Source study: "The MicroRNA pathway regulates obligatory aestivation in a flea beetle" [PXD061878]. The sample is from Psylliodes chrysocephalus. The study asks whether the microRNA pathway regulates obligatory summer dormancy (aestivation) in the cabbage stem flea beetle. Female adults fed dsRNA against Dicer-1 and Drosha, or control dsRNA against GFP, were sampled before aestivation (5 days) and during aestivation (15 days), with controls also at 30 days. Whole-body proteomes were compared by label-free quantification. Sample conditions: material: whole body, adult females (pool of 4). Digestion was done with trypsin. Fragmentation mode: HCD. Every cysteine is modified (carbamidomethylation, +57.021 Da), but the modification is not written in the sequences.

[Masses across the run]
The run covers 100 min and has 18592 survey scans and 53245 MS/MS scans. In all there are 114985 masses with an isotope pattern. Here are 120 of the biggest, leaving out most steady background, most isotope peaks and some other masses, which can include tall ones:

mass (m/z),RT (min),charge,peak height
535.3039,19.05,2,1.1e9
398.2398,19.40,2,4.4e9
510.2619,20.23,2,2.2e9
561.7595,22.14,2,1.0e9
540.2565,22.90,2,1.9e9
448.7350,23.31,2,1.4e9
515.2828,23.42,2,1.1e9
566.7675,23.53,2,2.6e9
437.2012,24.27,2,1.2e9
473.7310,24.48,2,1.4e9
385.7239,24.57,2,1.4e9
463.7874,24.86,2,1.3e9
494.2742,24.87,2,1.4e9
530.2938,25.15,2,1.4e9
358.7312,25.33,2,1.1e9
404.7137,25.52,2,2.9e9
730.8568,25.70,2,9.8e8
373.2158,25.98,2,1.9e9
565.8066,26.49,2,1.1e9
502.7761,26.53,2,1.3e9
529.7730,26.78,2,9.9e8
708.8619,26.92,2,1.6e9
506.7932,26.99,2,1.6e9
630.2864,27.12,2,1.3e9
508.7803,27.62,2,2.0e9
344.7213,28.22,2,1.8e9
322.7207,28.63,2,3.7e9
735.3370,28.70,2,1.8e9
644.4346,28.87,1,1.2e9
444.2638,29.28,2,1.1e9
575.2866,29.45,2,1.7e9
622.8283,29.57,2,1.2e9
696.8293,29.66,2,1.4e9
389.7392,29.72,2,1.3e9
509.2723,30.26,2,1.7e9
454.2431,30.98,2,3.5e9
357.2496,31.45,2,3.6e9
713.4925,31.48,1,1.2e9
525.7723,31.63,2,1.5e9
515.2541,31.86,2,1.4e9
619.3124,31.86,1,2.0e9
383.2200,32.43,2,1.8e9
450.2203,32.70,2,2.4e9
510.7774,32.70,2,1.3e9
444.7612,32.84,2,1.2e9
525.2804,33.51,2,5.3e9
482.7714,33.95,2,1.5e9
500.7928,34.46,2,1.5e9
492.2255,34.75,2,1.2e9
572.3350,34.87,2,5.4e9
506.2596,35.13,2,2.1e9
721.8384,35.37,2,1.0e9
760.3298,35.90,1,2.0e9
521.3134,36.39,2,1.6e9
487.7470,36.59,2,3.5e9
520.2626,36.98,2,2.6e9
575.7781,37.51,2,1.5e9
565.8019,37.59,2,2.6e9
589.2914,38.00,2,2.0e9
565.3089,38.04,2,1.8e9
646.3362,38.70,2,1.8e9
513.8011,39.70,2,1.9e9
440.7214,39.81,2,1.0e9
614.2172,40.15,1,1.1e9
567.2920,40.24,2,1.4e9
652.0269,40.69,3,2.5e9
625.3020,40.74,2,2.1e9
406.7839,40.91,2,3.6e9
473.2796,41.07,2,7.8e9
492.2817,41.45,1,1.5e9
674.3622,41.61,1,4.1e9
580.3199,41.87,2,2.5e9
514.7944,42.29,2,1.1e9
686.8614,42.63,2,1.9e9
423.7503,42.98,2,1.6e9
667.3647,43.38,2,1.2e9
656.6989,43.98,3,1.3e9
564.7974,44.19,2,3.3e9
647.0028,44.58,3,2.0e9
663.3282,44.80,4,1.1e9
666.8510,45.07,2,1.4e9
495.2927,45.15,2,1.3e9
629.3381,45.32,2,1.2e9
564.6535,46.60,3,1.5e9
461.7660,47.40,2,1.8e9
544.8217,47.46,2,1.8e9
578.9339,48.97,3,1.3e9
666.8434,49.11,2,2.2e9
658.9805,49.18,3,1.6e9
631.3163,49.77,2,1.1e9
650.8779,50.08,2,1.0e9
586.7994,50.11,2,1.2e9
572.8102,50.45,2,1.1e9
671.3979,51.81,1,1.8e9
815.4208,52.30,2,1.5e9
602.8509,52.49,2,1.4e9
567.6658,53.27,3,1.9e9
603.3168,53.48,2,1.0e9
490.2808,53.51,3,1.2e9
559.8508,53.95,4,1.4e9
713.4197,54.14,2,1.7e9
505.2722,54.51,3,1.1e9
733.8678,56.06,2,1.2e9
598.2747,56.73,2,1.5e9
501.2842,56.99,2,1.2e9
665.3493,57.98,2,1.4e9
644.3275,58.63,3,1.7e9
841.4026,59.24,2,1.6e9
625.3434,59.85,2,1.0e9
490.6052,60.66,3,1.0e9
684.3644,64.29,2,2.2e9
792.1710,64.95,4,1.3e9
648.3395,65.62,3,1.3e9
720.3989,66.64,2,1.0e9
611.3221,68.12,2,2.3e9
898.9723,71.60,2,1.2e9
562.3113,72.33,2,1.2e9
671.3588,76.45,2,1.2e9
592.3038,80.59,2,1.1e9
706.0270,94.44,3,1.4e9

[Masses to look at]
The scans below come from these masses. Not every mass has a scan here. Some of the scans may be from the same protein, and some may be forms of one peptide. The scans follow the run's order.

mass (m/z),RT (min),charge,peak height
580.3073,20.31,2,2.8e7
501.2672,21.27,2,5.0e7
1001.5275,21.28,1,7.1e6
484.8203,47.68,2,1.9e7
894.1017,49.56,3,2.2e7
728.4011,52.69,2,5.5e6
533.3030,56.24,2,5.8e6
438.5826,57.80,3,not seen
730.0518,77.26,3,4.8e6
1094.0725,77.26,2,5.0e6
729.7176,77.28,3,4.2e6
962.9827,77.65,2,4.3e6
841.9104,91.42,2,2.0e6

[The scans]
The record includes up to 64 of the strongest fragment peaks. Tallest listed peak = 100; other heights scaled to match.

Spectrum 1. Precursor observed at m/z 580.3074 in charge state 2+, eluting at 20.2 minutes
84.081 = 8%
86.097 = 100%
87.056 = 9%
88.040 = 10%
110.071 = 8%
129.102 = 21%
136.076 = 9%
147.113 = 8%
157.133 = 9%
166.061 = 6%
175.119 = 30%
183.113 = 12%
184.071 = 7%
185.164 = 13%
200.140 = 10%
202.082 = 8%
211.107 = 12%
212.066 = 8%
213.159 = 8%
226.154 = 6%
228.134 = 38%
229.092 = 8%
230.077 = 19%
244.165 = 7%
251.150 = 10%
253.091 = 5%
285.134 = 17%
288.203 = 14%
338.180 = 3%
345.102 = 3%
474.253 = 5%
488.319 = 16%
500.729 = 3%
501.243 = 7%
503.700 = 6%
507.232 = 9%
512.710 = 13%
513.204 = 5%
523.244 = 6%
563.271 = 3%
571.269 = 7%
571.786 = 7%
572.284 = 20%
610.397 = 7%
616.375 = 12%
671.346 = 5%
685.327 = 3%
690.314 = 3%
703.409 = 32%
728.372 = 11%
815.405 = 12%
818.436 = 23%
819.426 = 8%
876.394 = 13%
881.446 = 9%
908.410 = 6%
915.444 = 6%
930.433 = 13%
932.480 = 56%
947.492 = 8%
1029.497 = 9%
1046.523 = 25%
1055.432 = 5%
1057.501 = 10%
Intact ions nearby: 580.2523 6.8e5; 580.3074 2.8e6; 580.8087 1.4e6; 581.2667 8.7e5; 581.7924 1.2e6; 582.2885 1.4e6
Candidate sequences:
1) INNDSQSIIR (confidence 0.99)
Source protein: phosphoserine transaminase (PSYICH_LOCUS8318, A0A9P0G9T0)
Peak identities: imm. L/I = 86.097 | y8 = 932.480 | b2 = 228.134 | y6 = 703.409 | y1 = 175.119 | y9 = 1046.523 | y7 = 818.436 | internal ND = 230.077 | y4 = 488.319 | y2 = 288.203 | b2-17 = 211.107 | y5 = 616.375 | imm. D = 88.040 | a2 = 200.140 | y9-17 = 1029.497 | imm. N = 87.056 | internal ND-28 = 202.082 | internal NN = 229.092 | y8-17 = 915.444

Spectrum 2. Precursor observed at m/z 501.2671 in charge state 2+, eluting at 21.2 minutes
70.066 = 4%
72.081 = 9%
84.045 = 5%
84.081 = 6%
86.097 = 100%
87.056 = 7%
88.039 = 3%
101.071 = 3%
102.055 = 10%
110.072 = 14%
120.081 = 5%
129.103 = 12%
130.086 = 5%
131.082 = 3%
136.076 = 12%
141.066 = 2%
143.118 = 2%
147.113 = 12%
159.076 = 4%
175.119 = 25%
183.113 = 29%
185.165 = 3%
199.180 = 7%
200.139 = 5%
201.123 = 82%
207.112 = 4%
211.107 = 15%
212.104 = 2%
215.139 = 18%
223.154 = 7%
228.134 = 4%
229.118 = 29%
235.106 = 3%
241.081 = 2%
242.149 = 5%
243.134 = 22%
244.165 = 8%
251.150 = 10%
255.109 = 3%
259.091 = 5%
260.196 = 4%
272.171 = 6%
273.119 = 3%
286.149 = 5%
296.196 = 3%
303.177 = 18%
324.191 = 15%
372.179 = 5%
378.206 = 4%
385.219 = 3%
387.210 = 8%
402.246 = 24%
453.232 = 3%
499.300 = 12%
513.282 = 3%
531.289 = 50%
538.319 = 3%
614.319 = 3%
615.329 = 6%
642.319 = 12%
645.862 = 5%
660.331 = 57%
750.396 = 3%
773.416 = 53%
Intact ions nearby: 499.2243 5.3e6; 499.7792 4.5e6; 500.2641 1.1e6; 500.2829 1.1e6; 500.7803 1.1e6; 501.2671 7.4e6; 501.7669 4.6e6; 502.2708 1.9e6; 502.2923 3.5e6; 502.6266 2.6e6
Candidate sequences:
1) EVLEEVQR (confidence 0.99)
Source protein: phosphoserine transaminase (PSYICH_LOCUS8318, A0A9P0G9T0)
Peak identities: imm. L/I = 86.097 | a2 = 201.123 | y5 = 660.331 | y6 = 773.416 | y4 = 531.289 | b2 = 229.118 | y1 = 175.119 | y3 = 402.246 | internal LE = 243.134 | y2 = 303.177 | internal LE-28 = 215.139 | b3-18 = 324.191 | b2-18 = 211.107 | y5-18 = 642.319 | a1 = 102.055 | imm. V = 72.081 | y6^2 = 387.210 | internal LEE = 372.179 | y2-17 = 286.149 | internal VQ-28 = 200.139 | internal EE = 259.091 | imm. E-18 = 84.045 | y6-18^2 = 378.206 | internal VQ = 228.134 | b4-18 = 453.232 | imm. Q = 101.071 | y3-17 = 385.219 | y4-18 = 513.282 | internal EE-18 = 241.081

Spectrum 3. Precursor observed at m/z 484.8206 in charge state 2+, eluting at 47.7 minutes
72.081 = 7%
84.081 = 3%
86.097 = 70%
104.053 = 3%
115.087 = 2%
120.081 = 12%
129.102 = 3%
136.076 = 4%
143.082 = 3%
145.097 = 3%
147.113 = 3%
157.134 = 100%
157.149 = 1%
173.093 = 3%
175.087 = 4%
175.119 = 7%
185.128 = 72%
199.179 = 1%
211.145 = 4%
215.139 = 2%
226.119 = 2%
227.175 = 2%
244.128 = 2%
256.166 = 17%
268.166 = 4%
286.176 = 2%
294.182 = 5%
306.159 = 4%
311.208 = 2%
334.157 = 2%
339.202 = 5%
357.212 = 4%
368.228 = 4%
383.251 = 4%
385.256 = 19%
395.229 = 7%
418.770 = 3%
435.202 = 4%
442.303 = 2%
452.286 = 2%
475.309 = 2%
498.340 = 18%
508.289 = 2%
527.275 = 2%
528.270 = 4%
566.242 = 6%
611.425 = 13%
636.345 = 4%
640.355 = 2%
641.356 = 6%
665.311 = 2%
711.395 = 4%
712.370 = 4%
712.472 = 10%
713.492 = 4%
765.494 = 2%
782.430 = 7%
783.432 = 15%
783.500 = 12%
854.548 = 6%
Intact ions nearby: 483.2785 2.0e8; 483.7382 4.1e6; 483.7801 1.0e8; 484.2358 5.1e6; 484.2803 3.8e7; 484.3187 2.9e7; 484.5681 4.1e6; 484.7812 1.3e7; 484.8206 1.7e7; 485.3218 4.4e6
Candidate sequences:
1) LAATLLPIR with an M+1 precursor (confidence 0.99)
Source protein: GMP synthase (glutamine-hydrolyzing) (PSYICH_LOCUS12116, A0A9P0D1R1)
Peak identities: a2 = 157.134 | b2 = 185.128 | imm. L/I = 86.097 | y3 = 385.256 | y4 = 498.340 | b3 = 256.166 | y5 = 611.425 | y6 = 712.472 | y1 = 175.119 | y8 = 854.548 | b4-18 = 339.202 | y7-18^2 = 383.251 | internal LP = 211.145 | internal ATL-18 = 268.166 | b4 = 357.212 | y3-17 = 368.228 | internal AT = 173.093 | y8-18^2 = 418.770 | internal AA = 143.082 | internal AT-28 = 145.097 | internal TL = 215.139 | internal AAT = 244.128 | internal AA-28 = 115.087 | b5-18 = 452.286 | y7-18 = 765.494 | internal LL = 227.175 | precursor-18^2 = 475.309 | internal ATL = 286.176 | internal AAT-18 = 226.119 | internal LL-28 = 199.179

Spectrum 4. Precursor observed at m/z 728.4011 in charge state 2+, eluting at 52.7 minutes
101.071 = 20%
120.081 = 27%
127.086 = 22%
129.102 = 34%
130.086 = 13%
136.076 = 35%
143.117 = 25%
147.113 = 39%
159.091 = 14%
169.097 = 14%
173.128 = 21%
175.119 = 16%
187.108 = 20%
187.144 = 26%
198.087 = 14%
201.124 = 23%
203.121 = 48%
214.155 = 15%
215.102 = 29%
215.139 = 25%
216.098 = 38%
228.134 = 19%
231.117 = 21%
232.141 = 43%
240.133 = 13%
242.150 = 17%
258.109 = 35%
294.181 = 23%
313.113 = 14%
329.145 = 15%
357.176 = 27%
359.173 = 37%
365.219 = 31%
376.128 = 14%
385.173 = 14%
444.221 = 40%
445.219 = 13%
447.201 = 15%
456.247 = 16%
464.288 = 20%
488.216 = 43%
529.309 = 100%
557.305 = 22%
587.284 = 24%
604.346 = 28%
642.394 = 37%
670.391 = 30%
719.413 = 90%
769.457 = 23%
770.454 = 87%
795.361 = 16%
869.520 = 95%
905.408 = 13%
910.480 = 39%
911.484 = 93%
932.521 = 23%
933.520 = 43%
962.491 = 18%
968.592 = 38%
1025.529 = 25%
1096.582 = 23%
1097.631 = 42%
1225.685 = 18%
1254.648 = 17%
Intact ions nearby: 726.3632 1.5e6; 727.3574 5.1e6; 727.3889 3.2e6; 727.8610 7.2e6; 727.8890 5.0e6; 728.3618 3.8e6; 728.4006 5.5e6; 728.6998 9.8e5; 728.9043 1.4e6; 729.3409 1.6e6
Candidate sequences:
1) MVQEVVQLPGISR (confidence 0.99)
Source protein: GMP synthase (glutamine-hydrolyzing) (PSYICH_LOCUS12116, A0A9P0D1R1)
Peak identities: y5 = 529.309 | y8 = 869.520 | y7 = 770.454 | a2 = 203.121 | b4 = 488.216 | y10 = 1097.631 | b8-17 = 910.480 | y9 = 968.592 | b3 = 359.173 | y6 = 642.394 | y11-18^2 = 604.346 | internal VQE = 357.176 | b5 = 587.284 | b2 = 231.117 | imm. Q = 101.071 | y11 = 1225.685 | internal VQEV = 456.247 | y1 = 175.119

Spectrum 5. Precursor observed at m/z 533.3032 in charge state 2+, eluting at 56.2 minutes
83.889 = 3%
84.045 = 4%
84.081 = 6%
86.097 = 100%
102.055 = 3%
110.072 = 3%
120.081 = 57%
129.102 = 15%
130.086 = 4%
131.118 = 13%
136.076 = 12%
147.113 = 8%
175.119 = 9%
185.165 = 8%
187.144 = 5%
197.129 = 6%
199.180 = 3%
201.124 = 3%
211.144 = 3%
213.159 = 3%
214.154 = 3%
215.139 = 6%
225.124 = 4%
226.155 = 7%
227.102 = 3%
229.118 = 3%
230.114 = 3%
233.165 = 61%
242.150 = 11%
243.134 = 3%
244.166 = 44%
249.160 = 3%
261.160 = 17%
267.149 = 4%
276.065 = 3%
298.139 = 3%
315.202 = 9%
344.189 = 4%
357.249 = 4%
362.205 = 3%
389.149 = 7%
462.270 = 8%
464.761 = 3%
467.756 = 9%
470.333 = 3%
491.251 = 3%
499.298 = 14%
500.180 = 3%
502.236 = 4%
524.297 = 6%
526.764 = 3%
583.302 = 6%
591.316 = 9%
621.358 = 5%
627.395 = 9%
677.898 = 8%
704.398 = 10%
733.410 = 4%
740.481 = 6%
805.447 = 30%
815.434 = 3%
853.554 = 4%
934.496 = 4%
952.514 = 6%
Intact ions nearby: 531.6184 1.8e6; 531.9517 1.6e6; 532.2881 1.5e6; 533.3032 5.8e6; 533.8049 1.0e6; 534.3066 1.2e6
Candidate sequences:
1) LFTLEFAPK (confidence 0.99)
Source protein: Small ribosomal subunit protein uS15m (PSYICH_LOCUS10155, A0A9P0D1C7)
Peak identities: imm. L/I = 86.097 | a2 = 233.165 | imm. F = 120.081 | y2 = 244.166 | y7 = 805.447 | b2 = 261.160 | y1-18 = 129.102 | y6 = 704.398 | y3 = 315.202 | y5 = 591.316 | y8-18^2 = 467.756 | y4 = 462.270 | y1 = 147.113 | y2-18 = 226.155 | imm. K-17 = 84.081 | internal TL-18 = 197.129 | y8 = 952.514 | internal TL = 215.139 | precursor-18^2 = 524.297 | internal TL-28 = 187.144 | y1-17 = 130.086 | y8-18 = 934.496 | y6-17^2 = 344.189 | imm. E-18 = 84.045 | internal LE-18 = 225.124 | b3 = 362.205 | internal FTLE = 491.251 | internal LE = 243.134 | imm. E = 102.055

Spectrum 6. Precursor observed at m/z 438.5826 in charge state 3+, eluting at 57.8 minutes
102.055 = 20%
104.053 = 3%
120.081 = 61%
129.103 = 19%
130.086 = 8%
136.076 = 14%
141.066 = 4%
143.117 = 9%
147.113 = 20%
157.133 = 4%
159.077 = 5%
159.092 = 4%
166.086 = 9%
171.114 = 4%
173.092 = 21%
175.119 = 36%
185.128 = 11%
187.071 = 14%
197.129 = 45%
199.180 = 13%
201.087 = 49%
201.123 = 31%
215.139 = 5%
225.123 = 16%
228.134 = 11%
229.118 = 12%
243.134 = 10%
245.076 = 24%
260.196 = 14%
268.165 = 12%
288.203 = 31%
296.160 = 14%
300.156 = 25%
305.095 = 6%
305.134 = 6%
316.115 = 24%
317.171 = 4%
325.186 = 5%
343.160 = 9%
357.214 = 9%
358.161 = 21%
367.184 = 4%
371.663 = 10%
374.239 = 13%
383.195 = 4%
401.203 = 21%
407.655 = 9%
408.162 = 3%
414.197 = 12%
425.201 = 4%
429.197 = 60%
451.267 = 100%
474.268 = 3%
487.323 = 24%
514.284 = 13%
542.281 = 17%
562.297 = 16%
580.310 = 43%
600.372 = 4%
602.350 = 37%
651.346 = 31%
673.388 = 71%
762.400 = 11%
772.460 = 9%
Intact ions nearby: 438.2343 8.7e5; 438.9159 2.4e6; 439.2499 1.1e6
Candidate sequences:
1) IADEIVADLNLK (confidence 0.99)
Source protein: GMP synthase (glutamine-hydrolyzing) (PSYICH_LOCUS12116, A0A9P0D1R1)
Peak identities: y6 = 673.388 | b4 = 429.197 | y5 = 602.350 | b3 = 300.156 | y4 = 487.323 | internal ADE = 316.115 | internal DEI = 358.161 | a4 = 401.203 | y1 = 147.113 | imm. E = 102.055 | y1-18 = 129.103 | b5 = 542.281 | y2 = 260.196 | a5 = 514.284 | y3 = 374.239 | internal ADLN = 414.197 | b2 = 185.128 | y3-17 = 357.214 | internal DLN = 343.160 | y7 = 772.460 | y1-17 = 130.086 | a2 = 157.133

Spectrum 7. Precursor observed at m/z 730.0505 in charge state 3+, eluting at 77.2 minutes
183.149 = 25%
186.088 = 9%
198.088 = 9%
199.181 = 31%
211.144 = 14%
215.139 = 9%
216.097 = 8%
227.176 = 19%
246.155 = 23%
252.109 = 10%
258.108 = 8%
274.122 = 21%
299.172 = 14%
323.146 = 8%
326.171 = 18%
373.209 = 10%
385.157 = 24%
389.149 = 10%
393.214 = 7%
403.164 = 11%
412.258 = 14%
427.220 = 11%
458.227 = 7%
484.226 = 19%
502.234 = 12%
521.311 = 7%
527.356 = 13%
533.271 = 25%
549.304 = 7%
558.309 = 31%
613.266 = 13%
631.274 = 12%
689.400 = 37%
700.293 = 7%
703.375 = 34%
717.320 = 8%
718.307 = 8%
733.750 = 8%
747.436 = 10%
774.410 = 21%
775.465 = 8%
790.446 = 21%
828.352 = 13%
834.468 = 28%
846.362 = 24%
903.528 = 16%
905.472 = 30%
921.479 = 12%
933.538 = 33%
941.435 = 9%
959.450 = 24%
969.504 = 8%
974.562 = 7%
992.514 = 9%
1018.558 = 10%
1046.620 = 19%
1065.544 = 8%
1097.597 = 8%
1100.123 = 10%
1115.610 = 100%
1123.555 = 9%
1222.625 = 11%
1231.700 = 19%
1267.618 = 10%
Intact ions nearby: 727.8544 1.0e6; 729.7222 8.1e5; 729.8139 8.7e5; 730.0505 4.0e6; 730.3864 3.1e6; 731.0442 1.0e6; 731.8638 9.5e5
Candidate sequences:
1) ELCVESQIIPLDTPAFNIK with an M+1 precursor (confidence 0.99)
Source protein: GMP synthase (glutamine-hydrolyzing) (PSYICH_LOCUS12116, A0A9P0D1R1)
Peak identities: y10 = 1115.610 | y6 = 689.400 | y10^2 = 558.309 | internal II-28 = 199.181 | y8 = 905.472 | internal IP-28 = 183.149 | b7 = 846.362 | b3-18 = 385.157 | b8 = 959.450 | y7 = 790.446 | internal LC = 274.122 | b4-18 = 484.226 | internal II = 227.176 | internal PLD = 326.171 | internal IP = 211.144 | b7-18 = 828.352 | b5-18 = 613.266 | b5 = 631.274 | b4 = 502.234 | b3 = 403.164 | internal PLDT = 427.220 | y9 = 1018.558 | internal CVE = 389.149 | b8-18 = 941.435 | a2 = 215.139 | internal SQ-18 = 198.088 | internal SQ = 216.097 | y10-18 = 1097.597 | b6 = 718.307 | b6-18 = 700.293 | internal ESQI = 458.227 | y10-18^2 = 549.304 | y4 = 521.311

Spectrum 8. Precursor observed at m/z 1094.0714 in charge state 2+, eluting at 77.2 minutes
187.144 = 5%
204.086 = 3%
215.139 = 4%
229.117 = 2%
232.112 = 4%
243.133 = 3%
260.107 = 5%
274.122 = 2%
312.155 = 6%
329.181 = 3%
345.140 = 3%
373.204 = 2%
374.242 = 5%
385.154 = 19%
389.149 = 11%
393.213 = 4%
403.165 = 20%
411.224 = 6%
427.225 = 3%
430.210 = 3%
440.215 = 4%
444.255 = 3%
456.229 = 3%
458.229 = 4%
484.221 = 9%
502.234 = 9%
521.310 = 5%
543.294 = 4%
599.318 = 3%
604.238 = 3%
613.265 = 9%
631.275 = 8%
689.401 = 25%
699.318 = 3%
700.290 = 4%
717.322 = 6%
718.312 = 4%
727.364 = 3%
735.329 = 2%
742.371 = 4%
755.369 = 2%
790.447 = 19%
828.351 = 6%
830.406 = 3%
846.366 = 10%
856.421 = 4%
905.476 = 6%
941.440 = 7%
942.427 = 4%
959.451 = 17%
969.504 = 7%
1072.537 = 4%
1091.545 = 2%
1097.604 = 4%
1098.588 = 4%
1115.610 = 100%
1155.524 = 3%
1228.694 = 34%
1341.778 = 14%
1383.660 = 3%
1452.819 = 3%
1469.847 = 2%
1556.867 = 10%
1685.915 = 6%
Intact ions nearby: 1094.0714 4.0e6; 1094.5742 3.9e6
Candidate sequences:
1) ELCVESQIIPLDTPAFNIK (confidence 0.99)
Source protein: GMP synthase (glutamine-hydrolyzing) (PSYICH_LOCUS12116, A0A9P0D1R1)
Peak identities: y10 = 1115.610 | y11 = 1228.694 | y6 = 689.401 | b3 = 403.165 | b3-18 = 385.154 | y7 = 790.447 | b8 = 959.451 | y12 = 1341.778 | internal CVE = 389.149 | y14 = 1556.867 | b7 = 846.366 | b4-18 = 484.221 | b4 = 502.234 | b5-18 = 613.265 | b5 = 631.275 | b8-18 = 941.440 | y15 = 1685.915 | y8 = 905.476 | b7-18 = 828.351 | internal CV = 260.107 | y3 = 374.242 | y4 = 521.310 | b6-18 = 700.290 | b6 = 718.312 | b9 = 1072.537 | internal CV-28 = 232.112 | y10-17 = 1098.588 | internal PAFNI = 543.294 | internal ESQI = 458.229 | y10-18 = 1097.604 | a2 = 215.139 | b8-17 = 942.427 | y13-17 = 1452.819 | internal SQI = 329.181 | internal PAFN = 430.210 | internal ESQ = 345.140 | b2 = 243.133 | internal VE = 229.117 | internal LC = 274.122 | y13 = 1469.847

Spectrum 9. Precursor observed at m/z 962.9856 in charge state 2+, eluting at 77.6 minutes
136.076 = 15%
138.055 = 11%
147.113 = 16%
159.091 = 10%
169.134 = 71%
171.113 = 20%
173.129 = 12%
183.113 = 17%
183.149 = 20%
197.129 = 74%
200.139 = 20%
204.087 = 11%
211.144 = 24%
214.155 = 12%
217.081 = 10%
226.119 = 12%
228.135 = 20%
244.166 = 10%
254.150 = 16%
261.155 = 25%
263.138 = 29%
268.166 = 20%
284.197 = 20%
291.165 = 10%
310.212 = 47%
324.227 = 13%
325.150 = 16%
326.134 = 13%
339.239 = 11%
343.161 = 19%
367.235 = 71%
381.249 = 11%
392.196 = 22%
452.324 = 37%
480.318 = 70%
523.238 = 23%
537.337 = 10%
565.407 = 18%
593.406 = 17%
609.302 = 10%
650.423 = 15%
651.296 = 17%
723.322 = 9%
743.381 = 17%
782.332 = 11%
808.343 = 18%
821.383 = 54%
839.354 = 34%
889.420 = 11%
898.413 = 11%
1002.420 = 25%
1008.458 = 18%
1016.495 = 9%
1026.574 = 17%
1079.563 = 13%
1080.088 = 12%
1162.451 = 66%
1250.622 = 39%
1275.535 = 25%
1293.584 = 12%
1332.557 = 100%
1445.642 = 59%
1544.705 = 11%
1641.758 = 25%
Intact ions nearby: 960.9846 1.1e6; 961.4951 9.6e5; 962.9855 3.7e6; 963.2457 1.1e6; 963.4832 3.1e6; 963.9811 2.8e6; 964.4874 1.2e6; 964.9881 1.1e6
Candidate sequences:
1) IGLPVLGICYGMQMMNK (confidence 0.90)
Source protein: GMP synthase (glutamine-hydrolyzing) (PSYICH_LOCUS12116, A0A9P0D1R1)
Peak identities: y11 = 1332.557 | internal PV = 197.129 | internal GLPV = 367.235 | internal PV-28 = 169.134 | b5 = 480.318 | y9 = 1162.451 | y12 = 1445.642 | y14^2 = 821.383 | internal LPV = 310.212 | a5 = 452.324 | y7 = 839.354 | y8 = 1002.420 | y14 = 1641.758 | y10 = 1275.535 | y2 = 261.155 | internal LP = 211.144 | y4 = 523.238 | y3 = 392.196 | b2 = 171.113 | internal GLP = 268.166 | b3 = 284.197 | internal LP-28 = 183.149 | a6 = 565.407 | y5 = 651.296 | b6 = 593.406 | y1 = 147.113 | imm. Y = 136.076 | b7 = 650.423 | b4 = 381.249 | y13 = 1544.705 | y6 = 782.332 | y12^2 = 723.322

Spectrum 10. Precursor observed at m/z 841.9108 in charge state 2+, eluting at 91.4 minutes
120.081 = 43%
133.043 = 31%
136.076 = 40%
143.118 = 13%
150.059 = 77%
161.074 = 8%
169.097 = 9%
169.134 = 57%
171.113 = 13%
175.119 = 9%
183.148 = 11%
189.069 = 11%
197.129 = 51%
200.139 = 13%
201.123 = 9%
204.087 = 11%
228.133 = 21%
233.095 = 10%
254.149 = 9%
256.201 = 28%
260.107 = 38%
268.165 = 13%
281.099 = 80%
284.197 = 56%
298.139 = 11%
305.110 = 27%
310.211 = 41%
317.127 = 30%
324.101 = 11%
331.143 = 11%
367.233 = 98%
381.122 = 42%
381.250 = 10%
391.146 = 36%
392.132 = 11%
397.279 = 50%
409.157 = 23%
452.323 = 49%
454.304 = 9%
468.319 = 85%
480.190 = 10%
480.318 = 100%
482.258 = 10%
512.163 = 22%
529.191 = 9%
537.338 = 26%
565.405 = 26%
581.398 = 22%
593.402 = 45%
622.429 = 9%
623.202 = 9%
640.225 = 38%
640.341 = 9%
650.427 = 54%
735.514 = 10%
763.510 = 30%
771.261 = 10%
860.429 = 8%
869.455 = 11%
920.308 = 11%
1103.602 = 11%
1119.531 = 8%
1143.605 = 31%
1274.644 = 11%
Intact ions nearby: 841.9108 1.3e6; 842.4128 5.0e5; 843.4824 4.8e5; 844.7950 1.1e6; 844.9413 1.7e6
Against scan 9, the neutral mass is about 242.15 Da lighter. The peaks in common include scan 9's b2, b3, b4, b5, b6 and b7. Shifted by that mass: that scan's y5 to 409.157 (y3 here), y9 to 920.308 (y7 here).
Candidate sequences:
1) IGLPVLGICYGMQMM (confidence 0.99)
Source protein: GMP synthase (glutamine-hydrolyzing) (PSYICH_LOCUS12116, A0A9P0D1R1)
Peak identities: b5 = 480.318 | internal GLPV = 367.233 | y2 = 281.099 | y1 = 150.059 | b3 = 284.197 | b7 = 650.427 | a5 = 452.323 | b6 = 593.402 | internal CYG = 381.122 | internal LPV = 310.211 | imm. Y = 136.076 | y3-18 = 391.146 | imm. C(cam) = 133.043 | internal GMQ = 317.127 | b8 = 763.510 | a3 = 256.201 | a6 = 565.405 | y3 = 409.157 | internal CYGM = 512.163 | a2 = 143.118 | internal GLP = 268.165 | b2 = 171.113 | y3-17 = 392.132 | internal GIC = 331.143 | y7 = 920.308 | internal YGMQ = 480.190 | a8 = 735.514 | b4 = 381.250 | a7 = 622.429

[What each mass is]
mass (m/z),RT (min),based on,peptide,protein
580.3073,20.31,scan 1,INNDSQSIIR,phosphoserine transaminase (A0A9P0G9T0)
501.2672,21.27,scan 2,EVLEEVQR,phosphoserine transaminase (A0A9P0G9T0)
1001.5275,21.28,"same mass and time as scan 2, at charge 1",EVLEEVQR,phosphoserine transaminase (A0A9P0G9T0)
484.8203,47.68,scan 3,LAATLLPIR with an M+1 precursor,GMP synthase (glutamine-hydrolyzing) (A0A9P0D1R1)
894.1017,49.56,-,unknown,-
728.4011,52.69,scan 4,MVQEVVQLPGISR,GMP synthase (glutamine-hydrolyzing) (A0A9P0D1R1)
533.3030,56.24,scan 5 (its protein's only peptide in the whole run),LFTLEFAPK,Small ribosomal subunit protein uS15m (A0A9P0D1C7) (rests on one peptide)
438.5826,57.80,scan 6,IADEIVADLNLK,GMP synthase (glutamine-hydrolyzing) (A0A9P0D1R1)
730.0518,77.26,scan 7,ELCVESQIIPLDTPAFNIK with an M+1 precursor,GMP synthase (glutamine-hydrolyzing) (A0A9P0D1R1)
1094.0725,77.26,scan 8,ELCVESQIIPLDTPAFNIK,GMP synthase (glutamine-hydrolyzing) (A0A9P0D1R1)
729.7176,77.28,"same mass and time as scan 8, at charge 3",ELCVESQIIPLDTPAFNIK,GMP synthase (glutamine-hydrolyzing) (A0A9P0D1R1)
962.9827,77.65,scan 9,IGLPVLGICYGMQMMNK,GMP synthase (glutamine-hydrolyzing) (A0A9P0D1R1)
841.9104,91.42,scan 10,IGLPVLGICYGMQMM,GMP synthase (glutamine-hydrolyzing) (A0A9P0D1R1)

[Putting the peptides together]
- Scans 1 and 2: 2 peptides of phosphoserine transaminase (PSYICH_LOCUS8318, A0A9P0G9T0). These scans cover residues 20-27 and 52-61 of its 369 residues.
- Scans 3, 4, 6, 7, 8, 9 and 10: 6 peptides of GMP synthase (glutamine-hydrolyzing) (PSYICH_LOCUS12116, A0A9P0D1R1). These scans cover residues 41-59, 90-106, 340-351, 500-508 and 658-670 of its 686 residues.